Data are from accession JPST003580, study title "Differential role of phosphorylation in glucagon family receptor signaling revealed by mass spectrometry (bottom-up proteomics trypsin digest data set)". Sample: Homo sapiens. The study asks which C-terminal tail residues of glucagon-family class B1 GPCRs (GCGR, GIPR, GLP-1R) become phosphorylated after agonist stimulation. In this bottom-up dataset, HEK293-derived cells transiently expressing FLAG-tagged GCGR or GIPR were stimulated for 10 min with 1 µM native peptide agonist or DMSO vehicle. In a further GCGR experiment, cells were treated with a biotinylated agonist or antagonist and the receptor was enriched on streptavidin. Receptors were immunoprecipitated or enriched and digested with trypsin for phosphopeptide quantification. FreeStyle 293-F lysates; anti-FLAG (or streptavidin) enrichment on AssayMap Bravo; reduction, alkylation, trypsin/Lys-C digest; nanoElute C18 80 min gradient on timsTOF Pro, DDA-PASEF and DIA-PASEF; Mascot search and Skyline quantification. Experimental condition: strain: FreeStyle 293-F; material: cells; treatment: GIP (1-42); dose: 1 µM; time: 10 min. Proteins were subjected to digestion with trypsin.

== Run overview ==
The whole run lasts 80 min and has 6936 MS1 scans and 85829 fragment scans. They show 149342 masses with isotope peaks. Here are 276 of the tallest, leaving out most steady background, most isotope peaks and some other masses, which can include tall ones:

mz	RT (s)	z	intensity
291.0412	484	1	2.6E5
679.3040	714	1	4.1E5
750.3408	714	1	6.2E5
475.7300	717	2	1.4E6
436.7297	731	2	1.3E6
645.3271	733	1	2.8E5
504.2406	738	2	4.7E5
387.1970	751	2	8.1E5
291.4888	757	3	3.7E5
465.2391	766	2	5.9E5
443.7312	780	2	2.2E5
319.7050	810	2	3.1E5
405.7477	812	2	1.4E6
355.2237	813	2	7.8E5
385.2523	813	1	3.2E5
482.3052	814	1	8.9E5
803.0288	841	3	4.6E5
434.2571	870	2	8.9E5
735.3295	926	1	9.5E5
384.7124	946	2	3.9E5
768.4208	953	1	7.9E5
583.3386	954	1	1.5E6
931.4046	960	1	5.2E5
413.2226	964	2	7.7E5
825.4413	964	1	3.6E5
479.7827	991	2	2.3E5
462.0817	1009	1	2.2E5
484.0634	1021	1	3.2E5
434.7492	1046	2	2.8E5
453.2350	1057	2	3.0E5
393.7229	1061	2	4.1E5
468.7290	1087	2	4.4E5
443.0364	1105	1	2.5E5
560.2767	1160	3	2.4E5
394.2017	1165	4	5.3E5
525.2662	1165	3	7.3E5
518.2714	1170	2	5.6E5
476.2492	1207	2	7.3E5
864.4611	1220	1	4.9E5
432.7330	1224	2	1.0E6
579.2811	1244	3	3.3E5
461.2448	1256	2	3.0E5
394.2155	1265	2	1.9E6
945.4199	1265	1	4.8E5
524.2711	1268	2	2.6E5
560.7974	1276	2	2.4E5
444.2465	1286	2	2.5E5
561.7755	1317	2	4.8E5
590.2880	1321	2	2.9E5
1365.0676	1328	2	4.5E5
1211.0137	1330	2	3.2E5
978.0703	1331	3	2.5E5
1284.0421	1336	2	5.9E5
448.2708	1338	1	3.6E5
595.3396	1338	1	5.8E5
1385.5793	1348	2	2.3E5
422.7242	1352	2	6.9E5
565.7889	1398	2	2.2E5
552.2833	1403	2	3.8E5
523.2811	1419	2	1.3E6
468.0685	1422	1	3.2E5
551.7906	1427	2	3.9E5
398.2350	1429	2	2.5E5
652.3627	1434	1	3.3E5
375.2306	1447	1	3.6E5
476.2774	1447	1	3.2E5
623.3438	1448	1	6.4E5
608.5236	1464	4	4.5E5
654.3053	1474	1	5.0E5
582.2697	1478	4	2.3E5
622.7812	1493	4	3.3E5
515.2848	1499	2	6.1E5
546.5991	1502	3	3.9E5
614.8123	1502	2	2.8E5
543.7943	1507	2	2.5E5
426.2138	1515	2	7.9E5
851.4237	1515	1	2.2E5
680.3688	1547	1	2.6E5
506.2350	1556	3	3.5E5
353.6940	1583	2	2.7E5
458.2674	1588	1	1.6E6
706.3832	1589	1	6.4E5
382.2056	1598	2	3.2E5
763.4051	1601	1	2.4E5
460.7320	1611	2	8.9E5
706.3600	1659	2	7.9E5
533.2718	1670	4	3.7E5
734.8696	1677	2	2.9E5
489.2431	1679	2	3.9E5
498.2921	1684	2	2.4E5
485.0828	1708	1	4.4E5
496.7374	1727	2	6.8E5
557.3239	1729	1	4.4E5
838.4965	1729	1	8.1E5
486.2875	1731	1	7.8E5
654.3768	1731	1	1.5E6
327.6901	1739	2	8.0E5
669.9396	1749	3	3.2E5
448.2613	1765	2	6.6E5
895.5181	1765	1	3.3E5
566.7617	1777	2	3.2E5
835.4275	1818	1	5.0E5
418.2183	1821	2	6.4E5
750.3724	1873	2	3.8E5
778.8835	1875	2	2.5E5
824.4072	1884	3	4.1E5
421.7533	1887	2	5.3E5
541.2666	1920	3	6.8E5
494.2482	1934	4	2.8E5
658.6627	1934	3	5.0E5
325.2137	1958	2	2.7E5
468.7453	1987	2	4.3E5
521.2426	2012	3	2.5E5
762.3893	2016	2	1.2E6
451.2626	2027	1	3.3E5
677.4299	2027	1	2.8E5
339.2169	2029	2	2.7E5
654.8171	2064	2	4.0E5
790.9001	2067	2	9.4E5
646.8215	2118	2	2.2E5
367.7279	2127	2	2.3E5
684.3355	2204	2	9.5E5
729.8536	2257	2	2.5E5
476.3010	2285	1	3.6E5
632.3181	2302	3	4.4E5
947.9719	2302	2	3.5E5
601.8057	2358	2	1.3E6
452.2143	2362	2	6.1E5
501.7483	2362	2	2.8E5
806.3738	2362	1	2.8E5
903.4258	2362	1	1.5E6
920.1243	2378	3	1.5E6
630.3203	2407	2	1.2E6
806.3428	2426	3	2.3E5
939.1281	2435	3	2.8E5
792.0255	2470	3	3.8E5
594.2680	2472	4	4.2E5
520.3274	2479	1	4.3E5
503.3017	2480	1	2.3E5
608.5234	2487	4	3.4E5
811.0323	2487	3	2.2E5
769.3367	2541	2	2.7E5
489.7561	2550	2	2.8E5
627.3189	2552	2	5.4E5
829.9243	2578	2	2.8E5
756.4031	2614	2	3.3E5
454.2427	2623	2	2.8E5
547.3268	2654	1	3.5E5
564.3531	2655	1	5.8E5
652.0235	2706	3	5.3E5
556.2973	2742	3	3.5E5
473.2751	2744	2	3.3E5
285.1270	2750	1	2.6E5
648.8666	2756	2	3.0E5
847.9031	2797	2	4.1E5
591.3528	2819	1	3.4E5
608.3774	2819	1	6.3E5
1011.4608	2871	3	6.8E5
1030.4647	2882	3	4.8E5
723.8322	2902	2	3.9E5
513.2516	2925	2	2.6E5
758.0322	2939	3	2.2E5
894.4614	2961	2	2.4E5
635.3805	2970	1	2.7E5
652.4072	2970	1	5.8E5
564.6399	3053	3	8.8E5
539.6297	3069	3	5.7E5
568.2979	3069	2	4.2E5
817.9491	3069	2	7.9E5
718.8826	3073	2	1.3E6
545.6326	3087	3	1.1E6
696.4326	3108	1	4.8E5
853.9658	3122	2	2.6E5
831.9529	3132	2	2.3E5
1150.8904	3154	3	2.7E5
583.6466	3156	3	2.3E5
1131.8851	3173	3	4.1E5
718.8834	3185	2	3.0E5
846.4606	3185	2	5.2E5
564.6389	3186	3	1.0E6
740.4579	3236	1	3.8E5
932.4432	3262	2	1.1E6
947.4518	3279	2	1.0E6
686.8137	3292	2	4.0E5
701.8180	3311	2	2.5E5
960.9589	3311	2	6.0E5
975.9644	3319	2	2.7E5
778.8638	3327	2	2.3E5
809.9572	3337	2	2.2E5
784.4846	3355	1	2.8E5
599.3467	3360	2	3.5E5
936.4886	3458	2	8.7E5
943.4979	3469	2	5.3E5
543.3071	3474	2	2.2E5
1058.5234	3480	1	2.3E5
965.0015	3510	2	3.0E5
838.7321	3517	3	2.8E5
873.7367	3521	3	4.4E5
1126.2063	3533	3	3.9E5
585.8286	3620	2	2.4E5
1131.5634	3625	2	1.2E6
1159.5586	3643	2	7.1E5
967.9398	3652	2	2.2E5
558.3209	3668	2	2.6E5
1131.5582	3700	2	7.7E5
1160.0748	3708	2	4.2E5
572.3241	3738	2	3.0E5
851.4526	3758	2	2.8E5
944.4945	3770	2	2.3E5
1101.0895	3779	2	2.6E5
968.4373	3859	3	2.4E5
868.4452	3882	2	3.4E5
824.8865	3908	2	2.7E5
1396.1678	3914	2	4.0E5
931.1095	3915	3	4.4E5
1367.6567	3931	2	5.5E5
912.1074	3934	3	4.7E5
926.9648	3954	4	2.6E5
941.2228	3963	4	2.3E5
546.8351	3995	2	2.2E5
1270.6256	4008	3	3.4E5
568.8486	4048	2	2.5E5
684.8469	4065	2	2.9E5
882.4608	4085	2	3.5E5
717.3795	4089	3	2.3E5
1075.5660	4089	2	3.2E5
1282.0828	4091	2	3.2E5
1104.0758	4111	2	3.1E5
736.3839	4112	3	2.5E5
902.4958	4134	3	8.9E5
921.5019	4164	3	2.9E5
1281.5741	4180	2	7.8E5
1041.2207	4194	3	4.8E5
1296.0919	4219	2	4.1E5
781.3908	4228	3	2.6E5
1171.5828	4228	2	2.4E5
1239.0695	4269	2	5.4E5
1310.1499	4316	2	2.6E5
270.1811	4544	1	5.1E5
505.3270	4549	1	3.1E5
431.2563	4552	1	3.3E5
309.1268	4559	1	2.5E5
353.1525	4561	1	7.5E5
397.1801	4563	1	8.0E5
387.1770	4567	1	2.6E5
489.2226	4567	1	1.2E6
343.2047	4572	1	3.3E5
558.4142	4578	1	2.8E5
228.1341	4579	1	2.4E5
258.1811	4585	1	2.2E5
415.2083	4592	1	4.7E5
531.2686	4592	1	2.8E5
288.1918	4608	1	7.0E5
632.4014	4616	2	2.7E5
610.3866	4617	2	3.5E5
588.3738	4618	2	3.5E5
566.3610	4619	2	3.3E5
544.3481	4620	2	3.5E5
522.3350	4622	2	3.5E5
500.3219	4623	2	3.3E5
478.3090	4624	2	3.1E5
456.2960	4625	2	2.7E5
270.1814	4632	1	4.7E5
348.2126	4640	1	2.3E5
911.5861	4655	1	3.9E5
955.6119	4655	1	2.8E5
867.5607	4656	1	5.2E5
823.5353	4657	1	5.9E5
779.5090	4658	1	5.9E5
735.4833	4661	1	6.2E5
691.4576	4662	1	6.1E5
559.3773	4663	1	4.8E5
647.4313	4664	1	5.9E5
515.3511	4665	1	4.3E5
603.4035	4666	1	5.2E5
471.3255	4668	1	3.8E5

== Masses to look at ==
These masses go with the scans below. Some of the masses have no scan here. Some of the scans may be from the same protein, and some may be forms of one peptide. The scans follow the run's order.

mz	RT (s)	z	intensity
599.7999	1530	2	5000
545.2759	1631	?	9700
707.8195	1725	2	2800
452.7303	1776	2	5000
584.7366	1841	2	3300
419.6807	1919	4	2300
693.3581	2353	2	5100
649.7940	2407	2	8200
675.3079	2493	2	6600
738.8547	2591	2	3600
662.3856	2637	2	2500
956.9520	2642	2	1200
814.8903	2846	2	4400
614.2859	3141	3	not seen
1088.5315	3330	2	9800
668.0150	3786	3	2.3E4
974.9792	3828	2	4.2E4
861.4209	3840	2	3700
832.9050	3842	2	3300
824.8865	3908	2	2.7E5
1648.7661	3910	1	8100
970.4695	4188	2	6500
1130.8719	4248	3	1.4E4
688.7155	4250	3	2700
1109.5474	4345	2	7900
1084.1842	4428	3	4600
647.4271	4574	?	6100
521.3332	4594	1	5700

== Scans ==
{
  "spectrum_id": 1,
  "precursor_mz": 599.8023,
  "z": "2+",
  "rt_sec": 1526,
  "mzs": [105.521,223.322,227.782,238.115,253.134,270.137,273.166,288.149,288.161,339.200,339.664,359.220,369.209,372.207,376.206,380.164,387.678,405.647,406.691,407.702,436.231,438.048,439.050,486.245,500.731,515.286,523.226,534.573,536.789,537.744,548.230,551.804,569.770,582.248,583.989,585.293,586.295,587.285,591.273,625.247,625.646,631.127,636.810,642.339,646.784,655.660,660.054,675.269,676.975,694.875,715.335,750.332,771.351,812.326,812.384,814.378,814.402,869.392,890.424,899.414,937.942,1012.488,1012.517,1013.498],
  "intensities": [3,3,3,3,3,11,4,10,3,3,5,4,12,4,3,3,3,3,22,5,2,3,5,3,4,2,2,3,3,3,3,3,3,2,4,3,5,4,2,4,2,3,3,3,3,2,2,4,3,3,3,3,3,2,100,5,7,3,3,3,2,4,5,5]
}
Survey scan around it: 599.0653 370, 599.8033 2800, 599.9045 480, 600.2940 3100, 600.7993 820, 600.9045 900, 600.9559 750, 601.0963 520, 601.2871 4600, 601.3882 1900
Putative peptide: SVTVPEAENPR
Probability correct: 90%
Source protein: Zinc finger CCCH domain-containing protein 11A (ZC3H11A, O75152) (or a close relative)
Labelled peaks:
586.295: y5+
715.335: y6+
812.384: y7+
406.691: y7++
1012.517: y9+
369.209: b4-H2O+

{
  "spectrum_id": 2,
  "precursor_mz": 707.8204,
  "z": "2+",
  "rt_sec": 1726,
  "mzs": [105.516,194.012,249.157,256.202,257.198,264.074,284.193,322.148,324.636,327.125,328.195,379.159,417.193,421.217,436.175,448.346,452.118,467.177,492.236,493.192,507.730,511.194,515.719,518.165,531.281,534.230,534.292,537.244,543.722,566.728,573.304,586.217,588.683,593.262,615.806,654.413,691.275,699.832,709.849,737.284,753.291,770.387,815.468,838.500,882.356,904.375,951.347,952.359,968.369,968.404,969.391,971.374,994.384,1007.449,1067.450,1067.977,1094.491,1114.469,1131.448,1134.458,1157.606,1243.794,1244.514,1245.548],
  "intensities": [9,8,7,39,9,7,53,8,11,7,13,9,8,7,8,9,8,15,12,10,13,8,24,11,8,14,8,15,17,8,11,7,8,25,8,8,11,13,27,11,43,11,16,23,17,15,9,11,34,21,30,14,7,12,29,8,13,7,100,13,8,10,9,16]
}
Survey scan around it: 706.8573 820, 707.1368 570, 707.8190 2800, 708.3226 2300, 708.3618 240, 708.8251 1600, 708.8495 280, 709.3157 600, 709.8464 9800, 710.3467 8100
Putative peptide: (cam)-ILYSQC(cam)GDVM(ox)R
Probability correct: 70%
Also possible: none of these (30%)
Source protein: Myosin light chain 6B (MYL6B, P14649) (or a close relative), if the peptide is right
Labelled peaks:
322.148: y2+
421.217: y3+
593.262: y5+
753.291: y6+
968.404: y8+
1131.448: y9+
1244.514: y10+
284.193: b2+
534.292: b4+
951.347: y8-NH3+
1067.450: y9-CH4SO+
256.202: a2+
379.159: internal-YSQ
492.236: internal-LYSQ

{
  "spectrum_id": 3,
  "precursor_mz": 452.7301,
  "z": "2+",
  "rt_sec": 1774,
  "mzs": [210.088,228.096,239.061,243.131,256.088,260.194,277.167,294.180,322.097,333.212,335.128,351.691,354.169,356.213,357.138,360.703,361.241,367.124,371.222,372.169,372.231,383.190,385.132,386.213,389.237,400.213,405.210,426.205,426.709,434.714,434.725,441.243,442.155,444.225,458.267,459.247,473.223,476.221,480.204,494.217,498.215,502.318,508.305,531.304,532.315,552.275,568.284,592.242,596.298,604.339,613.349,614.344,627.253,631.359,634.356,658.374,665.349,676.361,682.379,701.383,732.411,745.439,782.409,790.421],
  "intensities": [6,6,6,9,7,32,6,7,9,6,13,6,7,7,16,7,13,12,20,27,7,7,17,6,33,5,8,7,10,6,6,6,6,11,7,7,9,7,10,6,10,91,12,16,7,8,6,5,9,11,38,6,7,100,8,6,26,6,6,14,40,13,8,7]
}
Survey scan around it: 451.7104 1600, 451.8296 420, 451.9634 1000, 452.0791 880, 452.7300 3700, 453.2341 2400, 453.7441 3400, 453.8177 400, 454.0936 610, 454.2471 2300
Putative peptide: DGTELELK
Probability correct: 99%
Source protein: Delta(14)-sterol reductase LBR (LBR, Q14739)
Labelled peaks:
260.194: y2+
389.237: y3+
502.318: y4+
631.359: y5+
732.411: y6+
371.222: y3-H2O+
613.349: y5-H2O+
386.213: y7-H2O++
256.088: b3-H2O+
385.132: b4-H2O+
498.215: b5-H2O+
627.253: b6-H2O+
243.131: internal-EL
356.213: internal-LEL
473.223: internal-TELE

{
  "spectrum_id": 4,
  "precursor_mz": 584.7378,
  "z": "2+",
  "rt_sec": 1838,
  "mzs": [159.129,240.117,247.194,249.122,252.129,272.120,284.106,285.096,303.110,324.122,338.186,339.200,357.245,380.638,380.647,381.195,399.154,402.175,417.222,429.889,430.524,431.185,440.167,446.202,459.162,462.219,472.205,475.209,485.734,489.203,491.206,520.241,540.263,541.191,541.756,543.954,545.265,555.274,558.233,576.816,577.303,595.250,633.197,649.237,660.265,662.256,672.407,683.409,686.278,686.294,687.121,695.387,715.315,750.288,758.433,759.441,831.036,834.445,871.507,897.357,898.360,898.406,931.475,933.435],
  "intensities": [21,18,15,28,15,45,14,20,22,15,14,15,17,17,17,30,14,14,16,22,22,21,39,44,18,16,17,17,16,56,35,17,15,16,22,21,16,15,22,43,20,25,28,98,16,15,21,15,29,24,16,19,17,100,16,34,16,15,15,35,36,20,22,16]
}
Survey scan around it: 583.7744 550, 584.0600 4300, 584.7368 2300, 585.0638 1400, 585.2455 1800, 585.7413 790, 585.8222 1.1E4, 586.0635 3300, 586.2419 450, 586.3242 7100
Putative peptide: GDVFTC(cam)SVM(ox)H
Probability correct: 98%
Labelled peaks:
303.110: y2+
402.175: y3+
489.203: y4+
649.237: y5+
750.288: y6+
897.357: y7+
272.120: b3+
520.241: b5+
440.167: y7-H2O++
662.256: b6-H2O+
898.360: y7+ 13C

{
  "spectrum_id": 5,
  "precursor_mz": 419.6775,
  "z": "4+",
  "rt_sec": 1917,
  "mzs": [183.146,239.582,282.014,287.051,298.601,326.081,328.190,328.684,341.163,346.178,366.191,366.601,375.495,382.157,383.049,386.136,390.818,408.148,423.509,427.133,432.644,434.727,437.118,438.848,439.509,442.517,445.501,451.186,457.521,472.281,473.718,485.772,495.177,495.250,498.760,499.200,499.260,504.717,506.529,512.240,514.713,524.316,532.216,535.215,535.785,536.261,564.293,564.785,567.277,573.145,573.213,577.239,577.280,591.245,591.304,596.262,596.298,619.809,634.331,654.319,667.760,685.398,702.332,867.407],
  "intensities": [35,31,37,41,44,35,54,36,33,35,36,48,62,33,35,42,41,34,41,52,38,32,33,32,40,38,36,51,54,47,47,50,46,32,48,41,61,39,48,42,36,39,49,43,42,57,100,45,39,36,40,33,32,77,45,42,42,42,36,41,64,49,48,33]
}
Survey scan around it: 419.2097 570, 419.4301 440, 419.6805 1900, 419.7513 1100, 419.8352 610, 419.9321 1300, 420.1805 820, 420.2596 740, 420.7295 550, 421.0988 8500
Putative peptide: NATQPPNAEEESGSSSA
Probability correct: 35%
Also possible: none of these (65%)
Source protein: Integrator complex subunit 3 (INTS3, Q68E01), if the peptide is right
Labelled peaks:
512.240: b5+

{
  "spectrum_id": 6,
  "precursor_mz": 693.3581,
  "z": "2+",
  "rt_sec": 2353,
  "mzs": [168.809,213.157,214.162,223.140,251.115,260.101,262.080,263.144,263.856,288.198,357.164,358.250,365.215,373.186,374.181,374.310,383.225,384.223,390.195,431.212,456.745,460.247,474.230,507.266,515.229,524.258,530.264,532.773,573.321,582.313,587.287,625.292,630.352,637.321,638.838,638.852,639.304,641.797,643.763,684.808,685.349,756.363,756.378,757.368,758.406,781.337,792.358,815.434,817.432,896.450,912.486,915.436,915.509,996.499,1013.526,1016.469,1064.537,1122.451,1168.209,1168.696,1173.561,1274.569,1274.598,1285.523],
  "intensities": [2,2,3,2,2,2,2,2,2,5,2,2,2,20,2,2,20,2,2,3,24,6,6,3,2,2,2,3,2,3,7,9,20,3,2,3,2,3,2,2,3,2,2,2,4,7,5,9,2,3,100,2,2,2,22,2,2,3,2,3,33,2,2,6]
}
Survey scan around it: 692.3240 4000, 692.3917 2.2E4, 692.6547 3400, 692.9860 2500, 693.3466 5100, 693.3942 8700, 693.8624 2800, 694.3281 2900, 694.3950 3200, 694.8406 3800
Putative peptide: IVC(cam)TPGQGLGDLR
Probability correct: 99%
Source protein: Transportin-3 (TNPO3, Q9Y5L0)
Labelled peaks:
288.198: y2+
460.247: y4+
573.321: y5+
630.352: y6+
758.406: y7+
815.434: y8+
912.486: y9+
456.745: y9++
1013.526: y10+
507.266: y10++
1173.561: y11+
587.287: y11++
213.157: b2+
373.186: b3+
474.230: b4+
756.378: b7+
996.499: y10-NH3+
260.101: internal-VC(cam)
262.080: internal-C(cam)T

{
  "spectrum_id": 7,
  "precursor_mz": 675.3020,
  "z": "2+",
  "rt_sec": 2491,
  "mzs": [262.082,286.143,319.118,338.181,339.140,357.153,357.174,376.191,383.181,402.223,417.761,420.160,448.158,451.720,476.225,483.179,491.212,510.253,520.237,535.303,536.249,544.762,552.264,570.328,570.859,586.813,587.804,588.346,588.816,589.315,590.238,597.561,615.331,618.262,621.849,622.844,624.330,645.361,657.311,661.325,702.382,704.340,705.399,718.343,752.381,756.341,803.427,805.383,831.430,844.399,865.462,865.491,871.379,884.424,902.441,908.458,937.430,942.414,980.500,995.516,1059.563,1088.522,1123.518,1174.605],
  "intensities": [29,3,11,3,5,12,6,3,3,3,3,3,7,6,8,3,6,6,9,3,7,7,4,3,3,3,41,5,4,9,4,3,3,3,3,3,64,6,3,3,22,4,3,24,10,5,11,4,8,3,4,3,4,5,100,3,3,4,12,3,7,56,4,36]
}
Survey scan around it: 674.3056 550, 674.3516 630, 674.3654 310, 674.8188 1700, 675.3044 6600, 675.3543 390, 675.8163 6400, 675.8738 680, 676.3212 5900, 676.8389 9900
Putative peptide: TC(cam)WPTDLEEAK
Probability correct: 99%
Source protein: Exportin-5 (XPO5, Q9HAV4)
Labelled peaks:
476.225: y4+
589.315: y5+
704.340: y6+
805.383: y7+
902.441: y8+
451.720: y8++
1088.522: y9+
544.762: y9++
262.082: b2+
448.158: b3+
884.424: y8-H2O+
536.249: y9-NH3++
420.160: a3+

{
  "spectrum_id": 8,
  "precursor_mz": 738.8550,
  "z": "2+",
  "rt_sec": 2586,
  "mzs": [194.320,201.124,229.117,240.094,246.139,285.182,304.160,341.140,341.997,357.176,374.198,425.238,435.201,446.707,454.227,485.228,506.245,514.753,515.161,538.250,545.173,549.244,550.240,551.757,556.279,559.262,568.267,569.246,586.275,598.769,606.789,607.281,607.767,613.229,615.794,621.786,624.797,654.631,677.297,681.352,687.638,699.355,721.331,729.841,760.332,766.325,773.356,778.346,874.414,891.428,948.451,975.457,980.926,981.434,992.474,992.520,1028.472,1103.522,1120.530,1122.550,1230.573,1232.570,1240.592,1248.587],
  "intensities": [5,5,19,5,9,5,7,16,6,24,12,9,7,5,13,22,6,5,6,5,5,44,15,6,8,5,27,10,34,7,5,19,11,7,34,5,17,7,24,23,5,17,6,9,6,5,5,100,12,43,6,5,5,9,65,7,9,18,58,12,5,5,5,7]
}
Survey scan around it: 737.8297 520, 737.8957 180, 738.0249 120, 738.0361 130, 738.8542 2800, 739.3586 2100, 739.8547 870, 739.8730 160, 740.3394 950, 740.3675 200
Putative peptide: DIQQTLTQNMER
Probability correct: 99%
Source protein: Exportin-5 (XPO5, Q9HAV4)
Labelled peaks:
304.160: y2+
435.201: y3+
549.244: y4+
677.297: y5+
778.346: y6+
891.428: y7+
992.474: y8+
1120.530: y9+
1248.587: y10+
624.797: y10++
681.352: y11++
229.117: b2+
357.176: b3+
485.228: b4+
586.275: b5+
699.355: b6+
760.332: y6-H2O+
874.414: y7-NH3+
975.457: y8-NH3+
1103.522: y9-NH3+
551.757: y9-H2O++
1230.573: y10-H2O+
615.794: y10-H2O++
568.267: b5-H2O+
569.246: b5-NH3+
201.124: a2+
729.841: precursor-H2O++

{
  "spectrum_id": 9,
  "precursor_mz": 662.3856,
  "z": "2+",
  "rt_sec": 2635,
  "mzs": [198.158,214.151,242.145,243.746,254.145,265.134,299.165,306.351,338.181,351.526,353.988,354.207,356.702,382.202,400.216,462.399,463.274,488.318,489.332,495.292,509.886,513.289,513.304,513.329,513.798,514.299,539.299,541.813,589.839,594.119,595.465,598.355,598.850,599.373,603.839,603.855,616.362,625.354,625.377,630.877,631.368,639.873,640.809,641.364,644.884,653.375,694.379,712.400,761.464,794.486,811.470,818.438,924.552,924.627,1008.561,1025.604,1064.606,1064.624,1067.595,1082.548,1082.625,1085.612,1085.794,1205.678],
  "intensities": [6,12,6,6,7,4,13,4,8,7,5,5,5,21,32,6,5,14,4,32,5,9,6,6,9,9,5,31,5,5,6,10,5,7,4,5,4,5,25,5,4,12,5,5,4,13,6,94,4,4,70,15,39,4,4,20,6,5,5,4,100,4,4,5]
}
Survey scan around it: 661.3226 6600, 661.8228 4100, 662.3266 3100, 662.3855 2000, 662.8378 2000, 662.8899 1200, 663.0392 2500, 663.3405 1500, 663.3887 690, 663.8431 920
Putative peptide: (cam)-ALGTLVSHVTLR
Probability correct: 85%
Also possible: none of these (15%)
Source protein: Stalled ribosome sensor GCN1 (GCN1, Q92616)
Labelled peaks:
488.318: y4+
625.377: y5+
712.400: y6+
356.702: y6++
811.470: y7+
924.552: y8+
1025.604: y9+
1082.625: y10+
541.813: y10++
598.355: y11++
242.145: b2+
299.165: b3+
400.216: b4+
513.304: b5+
1008.561: y9-NH3+
1064.624: y10-H2O+
589.839: y11-NH3++
382.202: b4-H2O+
495.292: b5-H2O+
818.438: b8-H2O+
214.151: a2+
653.375: precursor-H2O++
338.181: internal-HVT

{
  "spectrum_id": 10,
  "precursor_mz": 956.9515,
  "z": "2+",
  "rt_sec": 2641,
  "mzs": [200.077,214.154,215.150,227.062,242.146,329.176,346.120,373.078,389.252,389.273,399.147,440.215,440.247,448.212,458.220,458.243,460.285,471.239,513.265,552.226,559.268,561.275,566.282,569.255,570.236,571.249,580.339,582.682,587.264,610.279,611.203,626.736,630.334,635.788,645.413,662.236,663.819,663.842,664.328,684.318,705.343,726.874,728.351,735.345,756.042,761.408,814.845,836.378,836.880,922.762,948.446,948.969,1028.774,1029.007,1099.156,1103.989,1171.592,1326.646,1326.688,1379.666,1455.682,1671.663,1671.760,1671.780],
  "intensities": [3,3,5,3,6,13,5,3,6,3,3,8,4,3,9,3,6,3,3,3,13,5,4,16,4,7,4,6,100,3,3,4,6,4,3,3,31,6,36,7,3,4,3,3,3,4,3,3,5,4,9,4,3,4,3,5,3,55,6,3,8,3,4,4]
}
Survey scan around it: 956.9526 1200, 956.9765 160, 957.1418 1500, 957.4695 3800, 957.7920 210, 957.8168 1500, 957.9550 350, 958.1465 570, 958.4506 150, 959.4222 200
Putative peptide: (cam)-LASEEPPDDEEALATIR
Probability correct: 35%
Also possible: none of these (65%)
Source protein: Ataxin-10 (ATXN10, Q9UBB4), if the peptide is right
Labelled peaks:
389.252: y3+
460.285: y4+
1326.646: y12+
663.842: y12++
1455.682: y13+
728.351: y13++
1671.780: y15+
836.378: y15++
242.146: b2+
329.176: b3+
458.220: b4+
587.264: b5+
684.318: b6+
440.215: b4-H2O+
569.255: b5-H2O+
214.154: a2+
559.268: a5+
948.446: precursor-NH3++
346.120: internal-SEE
836.880: y15++ 13C

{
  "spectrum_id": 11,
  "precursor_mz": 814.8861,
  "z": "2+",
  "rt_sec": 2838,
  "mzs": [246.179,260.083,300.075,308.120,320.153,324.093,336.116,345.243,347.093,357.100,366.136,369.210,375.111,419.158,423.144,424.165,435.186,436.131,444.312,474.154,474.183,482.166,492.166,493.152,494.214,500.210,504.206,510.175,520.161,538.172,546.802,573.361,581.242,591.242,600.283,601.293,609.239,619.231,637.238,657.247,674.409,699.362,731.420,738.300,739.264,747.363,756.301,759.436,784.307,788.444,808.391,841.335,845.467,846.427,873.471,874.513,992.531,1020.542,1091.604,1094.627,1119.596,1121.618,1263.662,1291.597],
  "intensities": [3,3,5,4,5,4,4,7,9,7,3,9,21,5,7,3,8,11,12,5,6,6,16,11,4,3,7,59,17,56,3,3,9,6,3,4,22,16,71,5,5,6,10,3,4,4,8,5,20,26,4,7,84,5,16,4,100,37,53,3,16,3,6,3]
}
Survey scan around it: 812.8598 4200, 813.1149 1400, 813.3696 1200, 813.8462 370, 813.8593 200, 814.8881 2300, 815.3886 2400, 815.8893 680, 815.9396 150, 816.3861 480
Putative peptide: none found

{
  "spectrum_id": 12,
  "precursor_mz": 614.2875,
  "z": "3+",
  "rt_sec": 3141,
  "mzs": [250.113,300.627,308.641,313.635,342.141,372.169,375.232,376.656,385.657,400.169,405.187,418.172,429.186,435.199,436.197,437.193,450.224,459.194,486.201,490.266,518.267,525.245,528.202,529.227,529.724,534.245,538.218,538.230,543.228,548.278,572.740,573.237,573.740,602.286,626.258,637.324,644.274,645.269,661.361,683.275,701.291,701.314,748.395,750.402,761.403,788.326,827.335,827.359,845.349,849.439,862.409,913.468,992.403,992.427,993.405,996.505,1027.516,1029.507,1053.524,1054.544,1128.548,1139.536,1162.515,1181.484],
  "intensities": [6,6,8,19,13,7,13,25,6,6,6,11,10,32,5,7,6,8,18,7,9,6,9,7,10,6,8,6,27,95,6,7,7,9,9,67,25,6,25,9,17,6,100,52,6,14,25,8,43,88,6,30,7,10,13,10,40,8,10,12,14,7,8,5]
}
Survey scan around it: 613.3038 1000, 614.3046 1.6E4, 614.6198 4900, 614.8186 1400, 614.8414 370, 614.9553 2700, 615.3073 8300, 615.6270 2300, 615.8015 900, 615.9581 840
Putative peptide: HSFGGGTGSGFTSLLMER
Probability correct: 99%
Source protein: Tubulin alpha-1A chain (TUBA1A, Q71U36) (or a close relative)
Labelled peaks:
435.199: y3+
548.278: y4+
661.361: y5+
748.395: y6+
849.439: y7+
996.505: y8+
1053.524: y9+
372.169: b3+
429.186: b4+
486.201: b5+
543.228: b6+
644.274: b7+
701.291: b8+
788.326: b9+
845.349: b10+
992.427: b11+
418.172: y3-NH3+
518.267: y9-H2O++
626.258: b7-H2O+
313.635: b7-H2O++
683.275: b8-H2O+
342.141: b8-H2O++
385.657: b9-H2O++
827.335: b10-H2O+
538.230: b12-H2O++

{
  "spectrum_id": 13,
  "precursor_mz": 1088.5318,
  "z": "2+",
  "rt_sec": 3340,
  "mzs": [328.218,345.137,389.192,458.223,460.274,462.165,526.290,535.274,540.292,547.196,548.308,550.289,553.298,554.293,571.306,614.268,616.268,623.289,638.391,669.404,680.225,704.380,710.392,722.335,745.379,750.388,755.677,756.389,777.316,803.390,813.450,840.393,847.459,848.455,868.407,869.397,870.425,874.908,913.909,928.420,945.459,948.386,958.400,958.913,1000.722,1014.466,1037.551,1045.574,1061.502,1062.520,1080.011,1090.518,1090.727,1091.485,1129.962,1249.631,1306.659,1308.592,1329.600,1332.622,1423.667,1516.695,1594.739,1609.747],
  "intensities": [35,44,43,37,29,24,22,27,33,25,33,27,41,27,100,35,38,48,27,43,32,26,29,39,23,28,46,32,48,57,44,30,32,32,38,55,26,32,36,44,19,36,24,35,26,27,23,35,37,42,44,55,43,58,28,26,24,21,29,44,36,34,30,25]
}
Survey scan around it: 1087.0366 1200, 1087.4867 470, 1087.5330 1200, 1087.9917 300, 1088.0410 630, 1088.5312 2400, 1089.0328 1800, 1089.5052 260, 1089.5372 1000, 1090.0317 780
Putative peptide: LLSQEPSN(deam)GISSDPTVFLDR
Probability correct: 55%
Also possible: none of these (45%)
Source protein: Transportin-3 (TNPO3, Q9Y5L0), if the peptide is right
Labelled peaks:
550.289: y4+
847.459: y7+
1249.631: y11+
1306.659: y12+
803.390: y15++
571.306: b5+
870.425: b8+
1329.600: b13+
945.459: y8-NH3+
553.298: b5-H2O+
554.293: b5-NH3+
1609.747: b16-NH3+
1080.011: precursor-NH3++
345.137: internal-SQE
458.223: internal-LSQE
848.455: y7+ 13C

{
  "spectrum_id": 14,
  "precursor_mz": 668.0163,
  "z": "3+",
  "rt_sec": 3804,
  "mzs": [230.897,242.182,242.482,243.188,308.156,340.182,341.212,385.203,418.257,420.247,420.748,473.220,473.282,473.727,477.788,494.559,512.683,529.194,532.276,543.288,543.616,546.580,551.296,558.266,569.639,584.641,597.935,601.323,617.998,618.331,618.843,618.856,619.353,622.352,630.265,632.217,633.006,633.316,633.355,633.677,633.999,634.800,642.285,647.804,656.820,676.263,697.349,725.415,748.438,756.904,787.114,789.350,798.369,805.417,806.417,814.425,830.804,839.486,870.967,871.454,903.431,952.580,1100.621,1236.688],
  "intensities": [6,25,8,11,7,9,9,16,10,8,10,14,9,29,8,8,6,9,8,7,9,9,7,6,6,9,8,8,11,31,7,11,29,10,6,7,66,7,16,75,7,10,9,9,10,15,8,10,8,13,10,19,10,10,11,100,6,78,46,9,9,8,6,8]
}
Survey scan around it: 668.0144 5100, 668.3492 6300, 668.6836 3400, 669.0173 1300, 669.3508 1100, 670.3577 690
Putative peptide: no peptide assigned

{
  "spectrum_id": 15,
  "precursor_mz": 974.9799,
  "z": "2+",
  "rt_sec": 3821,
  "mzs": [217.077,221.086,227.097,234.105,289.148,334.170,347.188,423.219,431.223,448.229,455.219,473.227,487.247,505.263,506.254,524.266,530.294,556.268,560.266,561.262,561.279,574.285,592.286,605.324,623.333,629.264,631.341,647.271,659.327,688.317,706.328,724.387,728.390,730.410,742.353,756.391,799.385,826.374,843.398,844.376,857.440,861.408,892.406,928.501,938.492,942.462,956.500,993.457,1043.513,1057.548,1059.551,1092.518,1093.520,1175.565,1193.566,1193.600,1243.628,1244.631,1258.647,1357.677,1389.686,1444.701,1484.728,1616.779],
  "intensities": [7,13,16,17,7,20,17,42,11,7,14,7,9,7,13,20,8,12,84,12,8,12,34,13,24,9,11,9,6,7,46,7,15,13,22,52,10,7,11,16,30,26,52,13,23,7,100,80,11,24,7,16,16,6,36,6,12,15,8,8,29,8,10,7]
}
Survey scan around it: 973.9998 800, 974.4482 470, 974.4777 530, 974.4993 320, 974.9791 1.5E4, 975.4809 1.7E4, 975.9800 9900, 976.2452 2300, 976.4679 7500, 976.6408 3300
Putative peptide: GYLPEPVTVTWNSGTLTN
Probability correct: 99%
Labelled peaks:
234.105: y2+
347.188: y3+
448.229: y4+
505.263: y5+
592.286: y6+
706.328: y7+
892.406: y8+
993.457: y9+
1092.518: y10+
1193.566: y11+
1389.686: y13+
221.086: b2+
334.170: b3+
431.223: b4+
560.266: b5+
756.391: b7+
857.440: b8+
956.500: b9+
1057.548: b10+
1243.628: b11+
1357.677: b12+
1444.701: b13+
217.077: y2-NH3+
487.247: y5-H2O+
574.285: y6-H2O+
688.317: y7-H2O+
1175.565: y11-H2O+
938.492: b9-H2O+
728.390: a7+
928.501: a9+
423.219: internal-PEPV
524.266: internal-PEPVT
623.333: internal-PEPVTV
1093.520: y10+ 13C
1244.631: b11+ 13C

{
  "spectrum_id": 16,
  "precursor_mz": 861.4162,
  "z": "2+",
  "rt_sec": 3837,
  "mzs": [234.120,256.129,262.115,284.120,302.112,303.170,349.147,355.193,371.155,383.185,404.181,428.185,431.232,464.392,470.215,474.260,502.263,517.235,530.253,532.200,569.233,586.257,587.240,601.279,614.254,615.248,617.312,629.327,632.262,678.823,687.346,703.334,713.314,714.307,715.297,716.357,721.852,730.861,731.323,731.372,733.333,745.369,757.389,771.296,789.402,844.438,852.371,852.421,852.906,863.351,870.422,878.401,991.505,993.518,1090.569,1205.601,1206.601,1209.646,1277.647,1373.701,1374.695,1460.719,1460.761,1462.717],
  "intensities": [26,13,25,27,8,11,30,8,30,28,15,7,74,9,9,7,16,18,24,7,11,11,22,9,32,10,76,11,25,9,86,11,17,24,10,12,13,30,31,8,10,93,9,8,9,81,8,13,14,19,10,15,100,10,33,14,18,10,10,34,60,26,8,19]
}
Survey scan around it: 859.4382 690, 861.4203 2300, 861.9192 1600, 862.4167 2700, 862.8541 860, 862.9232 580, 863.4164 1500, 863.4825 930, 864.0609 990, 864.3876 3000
Putative peptide: (cam)-GFSPADVFVQWQQR
Probability correct: 55%
Also possible: none of these (45%)
Labelled peaks:
303.170: y2+
431.232: y3+
617.312: y4+
745.369: y5+
844.438: y6+
991.505: y7+
1090.569: y8+
1205.601: y9+
1373.701: y11+
687.346: y11++
1460.719: y12+
730.861: y12++
262.115: b2+
349.147: b3+
517.235: b5+
632.262: b6+
731.323: b7+
878.401: b8+
678.823: y11-NH3++
721.852: y12-H2O++
428.185: b4-H2O+
614.254: b6-H2O+
713.314: b7-H2O+
234.120: a2+
703.334: a7+
852.421: precursor-H2O++
852.906: precursor-NH3++
256.129: internal-SPA
284.120: internal-PAD
371.155: internal-SPAD
530.253: internal-PADVF
629.327: internal-PADVFV
1206.601: y9+ 13C

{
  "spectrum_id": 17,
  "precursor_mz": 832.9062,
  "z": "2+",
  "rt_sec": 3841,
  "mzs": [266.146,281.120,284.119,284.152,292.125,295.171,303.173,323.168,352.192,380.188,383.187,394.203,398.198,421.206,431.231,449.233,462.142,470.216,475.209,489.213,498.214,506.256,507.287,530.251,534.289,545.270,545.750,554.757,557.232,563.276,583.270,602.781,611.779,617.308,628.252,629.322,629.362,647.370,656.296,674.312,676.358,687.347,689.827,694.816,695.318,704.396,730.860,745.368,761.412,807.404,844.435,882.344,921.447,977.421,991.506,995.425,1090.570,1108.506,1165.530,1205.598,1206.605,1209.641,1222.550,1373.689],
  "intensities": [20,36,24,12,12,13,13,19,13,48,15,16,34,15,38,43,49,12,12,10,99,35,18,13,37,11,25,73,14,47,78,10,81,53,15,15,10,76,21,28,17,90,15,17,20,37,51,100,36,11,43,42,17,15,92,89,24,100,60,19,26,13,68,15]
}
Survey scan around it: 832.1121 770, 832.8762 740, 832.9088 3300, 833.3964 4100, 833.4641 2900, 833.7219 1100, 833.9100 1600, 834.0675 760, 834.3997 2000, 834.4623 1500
Putative peptide: GFSPADVFVQWQQR
Probability correct: 99%
Labelled peaks:
303.173: y2+
431.231: y3+
617.308: y4+
745.368: y5+
844.435: y6+
991.506: y7+
1090.570: y8+
1205.598: y9+
1373.689: y11+
687.347: y11++
730.860: y12++
292.125: b3+
674.312: b7+
557.232: b6-H2O+
656.296: b7-H2O+
284.119: internal-PAD
383.187: internal-PADV
629.322: internal-PADVFV
1206.605: y9+ 13C

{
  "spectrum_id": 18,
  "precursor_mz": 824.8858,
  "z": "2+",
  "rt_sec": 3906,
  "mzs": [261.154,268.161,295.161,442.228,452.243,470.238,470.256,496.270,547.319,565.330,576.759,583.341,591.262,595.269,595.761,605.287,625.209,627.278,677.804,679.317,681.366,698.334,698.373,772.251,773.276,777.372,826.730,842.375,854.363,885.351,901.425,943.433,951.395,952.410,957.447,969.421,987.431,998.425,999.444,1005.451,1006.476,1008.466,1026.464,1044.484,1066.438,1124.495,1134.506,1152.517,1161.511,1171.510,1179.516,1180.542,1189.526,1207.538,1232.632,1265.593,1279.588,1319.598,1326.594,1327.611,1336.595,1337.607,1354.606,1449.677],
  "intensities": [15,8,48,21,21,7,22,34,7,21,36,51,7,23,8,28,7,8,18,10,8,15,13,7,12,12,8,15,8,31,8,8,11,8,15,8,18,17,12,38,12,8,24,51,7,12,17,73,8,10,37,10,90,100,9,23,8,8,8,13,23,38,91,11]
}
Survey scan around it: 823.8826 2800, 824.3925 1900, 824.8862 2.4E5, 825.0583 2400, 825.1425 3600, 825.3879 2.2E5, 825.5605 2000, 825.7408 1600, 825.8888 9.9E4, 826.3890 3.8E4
Putative peptide: TTPAVLDSDGSYFLY
Probability correct: 99%
Labelled peaks:
295.161: y2+
442.228: y3+
605.287: y4+
951.395: y8+
1066.438: y9+
1179.516: y10+
470.256: b5+
583.341: b6+
698.373: b7+
957.447: b10+
1044.484: b11+
1207.538: b12+
1354.606: b13+
1161.511: y10-H2O+
452.243: b5-H2O+
565.330: b6-H2O+
1026.464: b11-H2O+
1189.526: b12-H2O+
1336.595: b13-H2O+
1449.677: b14-H2O+
268.161: internal-PAV
496.270: internal-PAVLD

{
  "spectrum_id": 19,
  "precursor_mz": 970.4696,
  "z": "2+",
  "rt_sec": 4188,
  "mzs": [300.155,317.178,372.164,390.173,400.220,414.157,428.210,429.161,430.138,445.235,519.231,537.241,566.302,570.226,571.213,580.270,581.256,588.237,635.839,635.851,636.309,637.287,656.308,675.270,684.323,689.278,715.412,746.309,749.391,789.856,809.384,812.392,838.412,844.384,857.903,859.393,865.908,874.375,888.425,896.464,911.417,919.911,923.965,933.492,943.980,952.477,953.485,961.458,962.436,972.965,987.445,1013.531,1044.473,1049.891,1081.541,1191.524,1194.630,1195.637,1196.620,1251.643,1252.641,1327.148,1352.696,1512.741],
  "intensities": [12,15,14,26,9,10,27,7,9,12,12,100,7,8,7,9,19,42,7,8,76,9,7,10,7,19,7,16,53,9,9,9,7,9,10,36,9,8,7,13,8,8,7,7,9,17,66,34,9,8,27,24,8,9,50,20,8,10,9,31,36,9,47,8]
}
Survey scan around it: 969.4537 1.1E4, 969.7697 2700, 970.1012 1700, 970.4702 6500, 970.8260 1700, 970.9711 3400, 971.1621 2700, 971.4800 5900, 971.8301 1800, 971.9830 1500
Putative peptide: LADQC(cam)TGLQGFLVFHSF
Probability correct: 99%
Source protein: Tubulin alpha-1A chain (TUBA1A, Q71U36) (or a close relative)
Labelled peaks:
390.173: y3+
537.241: y4+
636.309: y5+
749.391: y6+
896.464: y7+
953.485: y8+
1081.541: y9+
1194.630: y10+
1251.643: y11+
1352.696: y12+
1512.741: y13+
300.155: b3+
428.210: b4+
588.237: b5+
689.278: b6+
746.309: b7+
859.393: b8+
987.445: b9+
1044.473: b10+
1191.524: b11+
372.164: y3-H2O+
519.231: y4-H2O+
812.392: y14-NH3++
570.226: b5-H2O+
571.213: b5-NH3+
961.458: precursor-H2O++
1195.637: y10+ 13C
1252.641: y11+ 13C

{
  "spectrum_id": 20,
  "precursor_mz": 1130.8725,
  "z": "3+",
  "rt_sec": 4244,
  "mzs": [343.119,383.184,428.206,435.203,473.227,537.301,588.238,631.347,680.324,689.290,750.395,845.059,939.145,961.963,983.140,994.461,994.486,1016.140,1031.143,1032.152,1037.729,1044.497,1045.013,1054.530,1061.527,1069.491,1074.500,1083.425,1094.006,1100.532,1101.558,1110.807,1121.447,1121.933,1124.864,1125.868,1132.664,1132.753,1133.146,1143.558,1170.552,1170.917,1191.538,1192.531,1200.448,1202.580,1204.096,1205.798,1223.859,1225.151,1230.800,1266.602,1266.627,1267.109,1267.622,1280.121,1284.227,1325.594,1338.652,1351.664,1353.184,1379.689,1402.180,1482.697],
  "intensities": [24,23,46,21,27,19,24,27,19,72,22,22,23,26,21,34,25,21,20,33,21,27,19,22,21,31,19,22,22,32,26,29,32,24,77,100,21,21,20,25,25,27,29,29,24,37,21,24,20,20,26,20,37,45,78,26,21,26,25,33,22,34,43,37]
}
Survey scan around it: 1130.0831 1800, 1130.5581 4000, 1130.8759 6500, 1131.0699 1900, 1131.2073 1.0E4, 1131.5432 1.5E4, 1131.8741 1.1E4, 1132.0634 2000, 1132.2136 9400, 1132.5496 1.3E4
Compared with scan 19, the neutral mass is about 1450.67 Da heavier. Recurring here: that scan's b4+, b5+, b6+, b10+ and b11+.
Putative peptide: LADQC(cam)TGLQGFLVFHSFGGGTGSGFTSLLMER
Probability correct: 90%
Source protein: Tubulin alpha-1A chain (TUBA1A, Q71U36) (or a close relative)
Labelled peaks:
435.203: y3+
994.461: y19++
1100.532: y21++
1202.580: y23++
1266.627: y24++
1351.664: y26++
1402.180: y27++
1069.491: y30+++
428.206: b4+
588.238: b5+
689.290: b6+
1044.497: b10+
1191.538: b11+
1338.652: y13-NH3+
1124.864: precursor-H2O+++

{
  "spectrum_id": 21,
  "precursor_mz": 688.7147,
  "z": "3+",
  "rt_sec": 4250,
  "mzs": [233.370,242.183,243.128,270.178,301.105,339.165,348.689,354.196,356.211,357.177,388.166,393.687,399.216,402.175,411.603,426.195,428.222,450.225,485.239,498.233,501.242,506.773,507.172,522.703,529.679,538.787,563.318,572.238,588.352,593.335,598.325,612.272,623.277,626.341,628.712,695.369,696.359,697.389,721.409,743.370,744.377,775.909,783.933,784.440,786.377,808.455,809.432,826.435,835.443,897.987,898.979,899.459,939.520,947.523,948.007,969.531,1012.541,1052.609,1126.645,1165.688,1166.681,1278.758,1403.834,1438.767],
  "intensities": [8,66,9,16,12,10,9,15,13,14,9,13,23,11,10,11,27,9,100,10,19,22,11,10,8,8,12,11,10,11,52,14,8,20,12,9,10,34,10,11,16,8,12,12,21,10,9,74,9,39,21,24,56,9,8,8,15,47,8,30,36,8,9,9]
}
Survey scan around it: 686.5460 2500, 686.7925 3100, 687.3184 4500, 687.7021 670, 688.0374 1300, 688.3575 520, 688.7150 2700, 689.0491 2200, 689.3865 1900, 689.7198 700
Putative peptide: (cam)-LVEVQC(cam)LLLLEVLGGSHK
Probability correct: 80%
Also possible: none of these (20%)
Source protein: Stalled ribosome sensor GCN1 (GCN1, Q92616), if the peptide is right
Labelled peaks:
428.222: y4+
485.239: y5+
243.128: y5++
598.325: y6+
697.389: y7+
826.435: y8+
939.520: y9+
1052.609: y10+
1165.688: y11+
1278.758: y12+
783.933: y14++
897.987: y16++
947.523: y17++
270.178: b2+
399.216: b3+
626.341: b5+
786.377: b6+
899.459: b7+
1012.541: b8+
242.183: a2+
339.165: internal-EVQ-H2O
357.177: internal-EVQ
402.175: internal-QC(cam)L
501.242: internal-VQC(cam)L
784.440: y14++ 13C
1166.681: y11+ 13C

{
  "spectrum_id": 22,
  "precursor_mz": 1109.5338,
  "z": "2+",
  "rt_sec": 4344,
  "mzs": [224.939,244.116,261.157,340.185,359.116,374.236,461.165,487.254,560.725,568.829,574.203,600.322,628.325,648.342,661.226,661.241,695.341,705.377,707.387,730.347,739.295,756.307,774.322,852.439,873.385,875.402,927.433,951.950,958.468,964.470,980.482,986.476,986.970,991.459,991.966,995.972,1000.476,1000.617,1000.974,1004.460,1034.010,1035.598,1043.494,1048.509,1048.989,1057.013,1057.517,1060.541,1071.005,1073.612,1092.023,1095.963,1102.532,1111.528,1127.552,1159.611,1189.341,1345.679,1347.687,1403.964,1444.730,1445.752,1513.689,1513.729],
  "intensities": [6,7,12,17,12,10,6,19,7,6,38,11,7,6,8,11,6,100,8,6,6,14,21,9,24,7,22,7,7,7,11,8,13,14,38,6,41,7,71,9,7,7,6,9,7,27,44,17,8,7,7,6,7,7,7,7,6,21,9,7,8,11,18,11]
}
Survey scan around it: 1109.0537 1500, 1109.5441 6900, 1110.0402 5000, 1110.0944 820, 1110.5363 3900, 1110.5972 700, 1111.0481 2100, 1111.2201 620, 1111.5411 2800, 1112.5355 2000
Putative peptide: NEDSQSIVWVHAFPELFLS
Probability correct: 99%
Source protein: Ataxin-10 (ATXN10, Q9UBB4)
Labelled peaks:
705.377: y6+
852.439: y7+
1060.541: y9+
1159.611: y10+
1345.679: y11+
1444.730: y12+
359.116: b3+
574.203: b5+
661.241: b6+
774.322: b7+
873.385: b8+
1513.689: b13+
1000.476: b17++
1057.013: b18++
1043.494: y18-H2O++
756.307: b7-H2O+
991.459: b17-H2O++
991.966: b17-NH3++
1048.509: b18-NH3++
261.157: internal-LF
340.185: internal-PEL
487.254: internal-FPEL
1000.974: b17++ 13C
1057.517: b18++ 13C

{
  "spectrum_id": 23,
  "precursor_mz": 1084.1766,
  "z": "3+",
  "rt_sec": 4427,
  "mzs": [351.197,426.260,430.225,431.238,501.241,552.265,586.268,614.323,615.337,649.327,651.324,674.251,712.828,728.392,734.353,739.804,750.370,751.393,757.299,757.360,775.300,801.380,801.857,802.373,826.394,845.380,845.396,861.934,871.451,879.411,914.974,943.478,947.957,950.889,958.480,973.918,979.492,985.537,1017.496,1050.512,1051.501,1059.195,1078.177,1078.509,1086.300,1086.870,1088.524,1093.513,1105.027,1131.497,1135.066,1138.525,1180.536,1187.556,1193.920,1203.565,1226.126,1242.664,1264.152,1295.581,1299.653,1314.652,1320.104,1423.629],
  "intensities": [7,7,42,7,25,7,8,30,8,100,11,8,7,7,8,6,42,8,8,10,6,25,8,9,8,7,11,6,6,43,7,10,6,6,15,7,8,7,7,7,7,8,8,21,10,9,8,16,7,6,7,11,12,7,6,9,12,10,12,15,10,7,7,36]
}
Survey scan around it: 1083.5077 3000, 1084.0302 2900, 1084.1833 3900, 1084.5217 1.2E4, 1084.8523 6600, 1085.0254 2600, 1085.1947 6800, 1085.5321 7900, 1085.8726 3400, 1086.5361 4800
Putative peptide: LC(cam)QVLC(cam)ALGNQLC(cam)ALLGADSDVETPSNFGK
Probability correct: 90%
Source protein: Exportin-5 (XPO5, Q9HAV4)
Labelled peaks:
351.197: y3+
552.265: y5+
649.327: y6+
750.370: y7+
879.411: y8+
1093.513: y10+
1180.536: y11+
1295.581: y12+
1423.629: y14+
1203.565: y23++
501.241: b4+
614.323: b5+
845.396: b7+
958.480: b8+
1138.525: y22-NH3++
1078.177: precursor-H2O+++
1078.509: precursor-NH3+++

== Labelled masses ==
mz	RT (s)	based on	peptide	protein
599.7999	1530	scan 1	SVTVPEAENPR	ZC3H11A (or a close relative)
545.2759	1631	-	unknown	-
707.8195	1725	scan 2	(cam)-ILYSQC(cam)GDVM(ox)R (uncertain)	MYL6B (or a close relative), if the peptide is right
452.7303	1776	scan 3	DGTELELK	LBR
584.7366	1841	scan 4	GDVFTC(cam)SVM(ox)H	-
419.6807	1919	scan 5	NATQPPNAEEESGSSSA (only a guess)	INTS3, if the peptide is right
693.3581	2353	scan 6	IVC(cam)TPGQGLGDLR	TNPO3
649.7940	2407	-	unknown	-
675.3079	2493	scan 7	TC(cam)WPTDLEEAK	XPO5
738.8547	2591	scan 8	DIQQTLTQNMER	XPO5
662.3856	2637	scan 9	(cam)-ALGTLVSHVTLR	GCN1
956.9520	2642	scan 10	(cam)-LASEEPPDDEEALATIR (only a guess)	ATXN10, if the peptide is right
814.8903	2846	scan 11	unknown	-
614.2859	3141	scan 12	HSFGGGTGSGFTSLLMER	TUBA1A (or a close relative)
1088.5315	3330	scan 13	LLSQEPSN(deam)GISSDPTVFLDR (uncertain)	TNPO3, if the peptide is right
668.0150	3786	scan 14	unknown	-
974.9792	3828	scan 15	GYLPEPVTVTWNSGTLTN	-
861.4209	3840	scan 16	(cam)-GFSPADVFVQWQQR (uncertain)	-
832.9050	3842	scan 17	GFSPADVFVQWQQR	-
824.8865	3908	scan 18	TTPAVLDSDGSYFLY	-
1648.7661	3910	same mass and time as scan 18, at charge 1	TTPAVLDSDGSYFLY	-
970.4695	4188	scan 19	LADQC(cam)TGLQGFLVFHSF	TUBA1A (or a close relative)
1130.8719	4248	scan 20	LADQC(cam)TGLQGFLVFHSFGGGTGSGFTSLLMER	TUBA1A (or a close relative)
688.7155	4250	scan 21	(cam)-LVEVQC(cam)LLLLEVLGGSHK (uncertain)	GCN1, if the peptide is right
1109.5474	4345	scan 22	NEDSQSIVWVHAFPELFLS	ATXN10
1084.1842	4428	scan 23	LC(cam)QVLC(cam)ALGNQLC(cam)ALLGADSDVETPSNFGK	XPO5
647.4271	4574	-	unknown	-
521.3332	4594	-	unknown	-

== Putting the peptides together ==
- Scans 7, 8 and 23: 3 peptides of Exportin-5 (XPO5, Q9HAV4). These scans cover residues 177-188, 322-351 and 735-745 of its 1204 residues.
- Scans 12, 19 and 20: 3 peptides of Tubulin alpha-1A chain (TUBA1A, Q71U36). These scans cover residues 125-156 of its 451 residues. Each could also come from a close relative.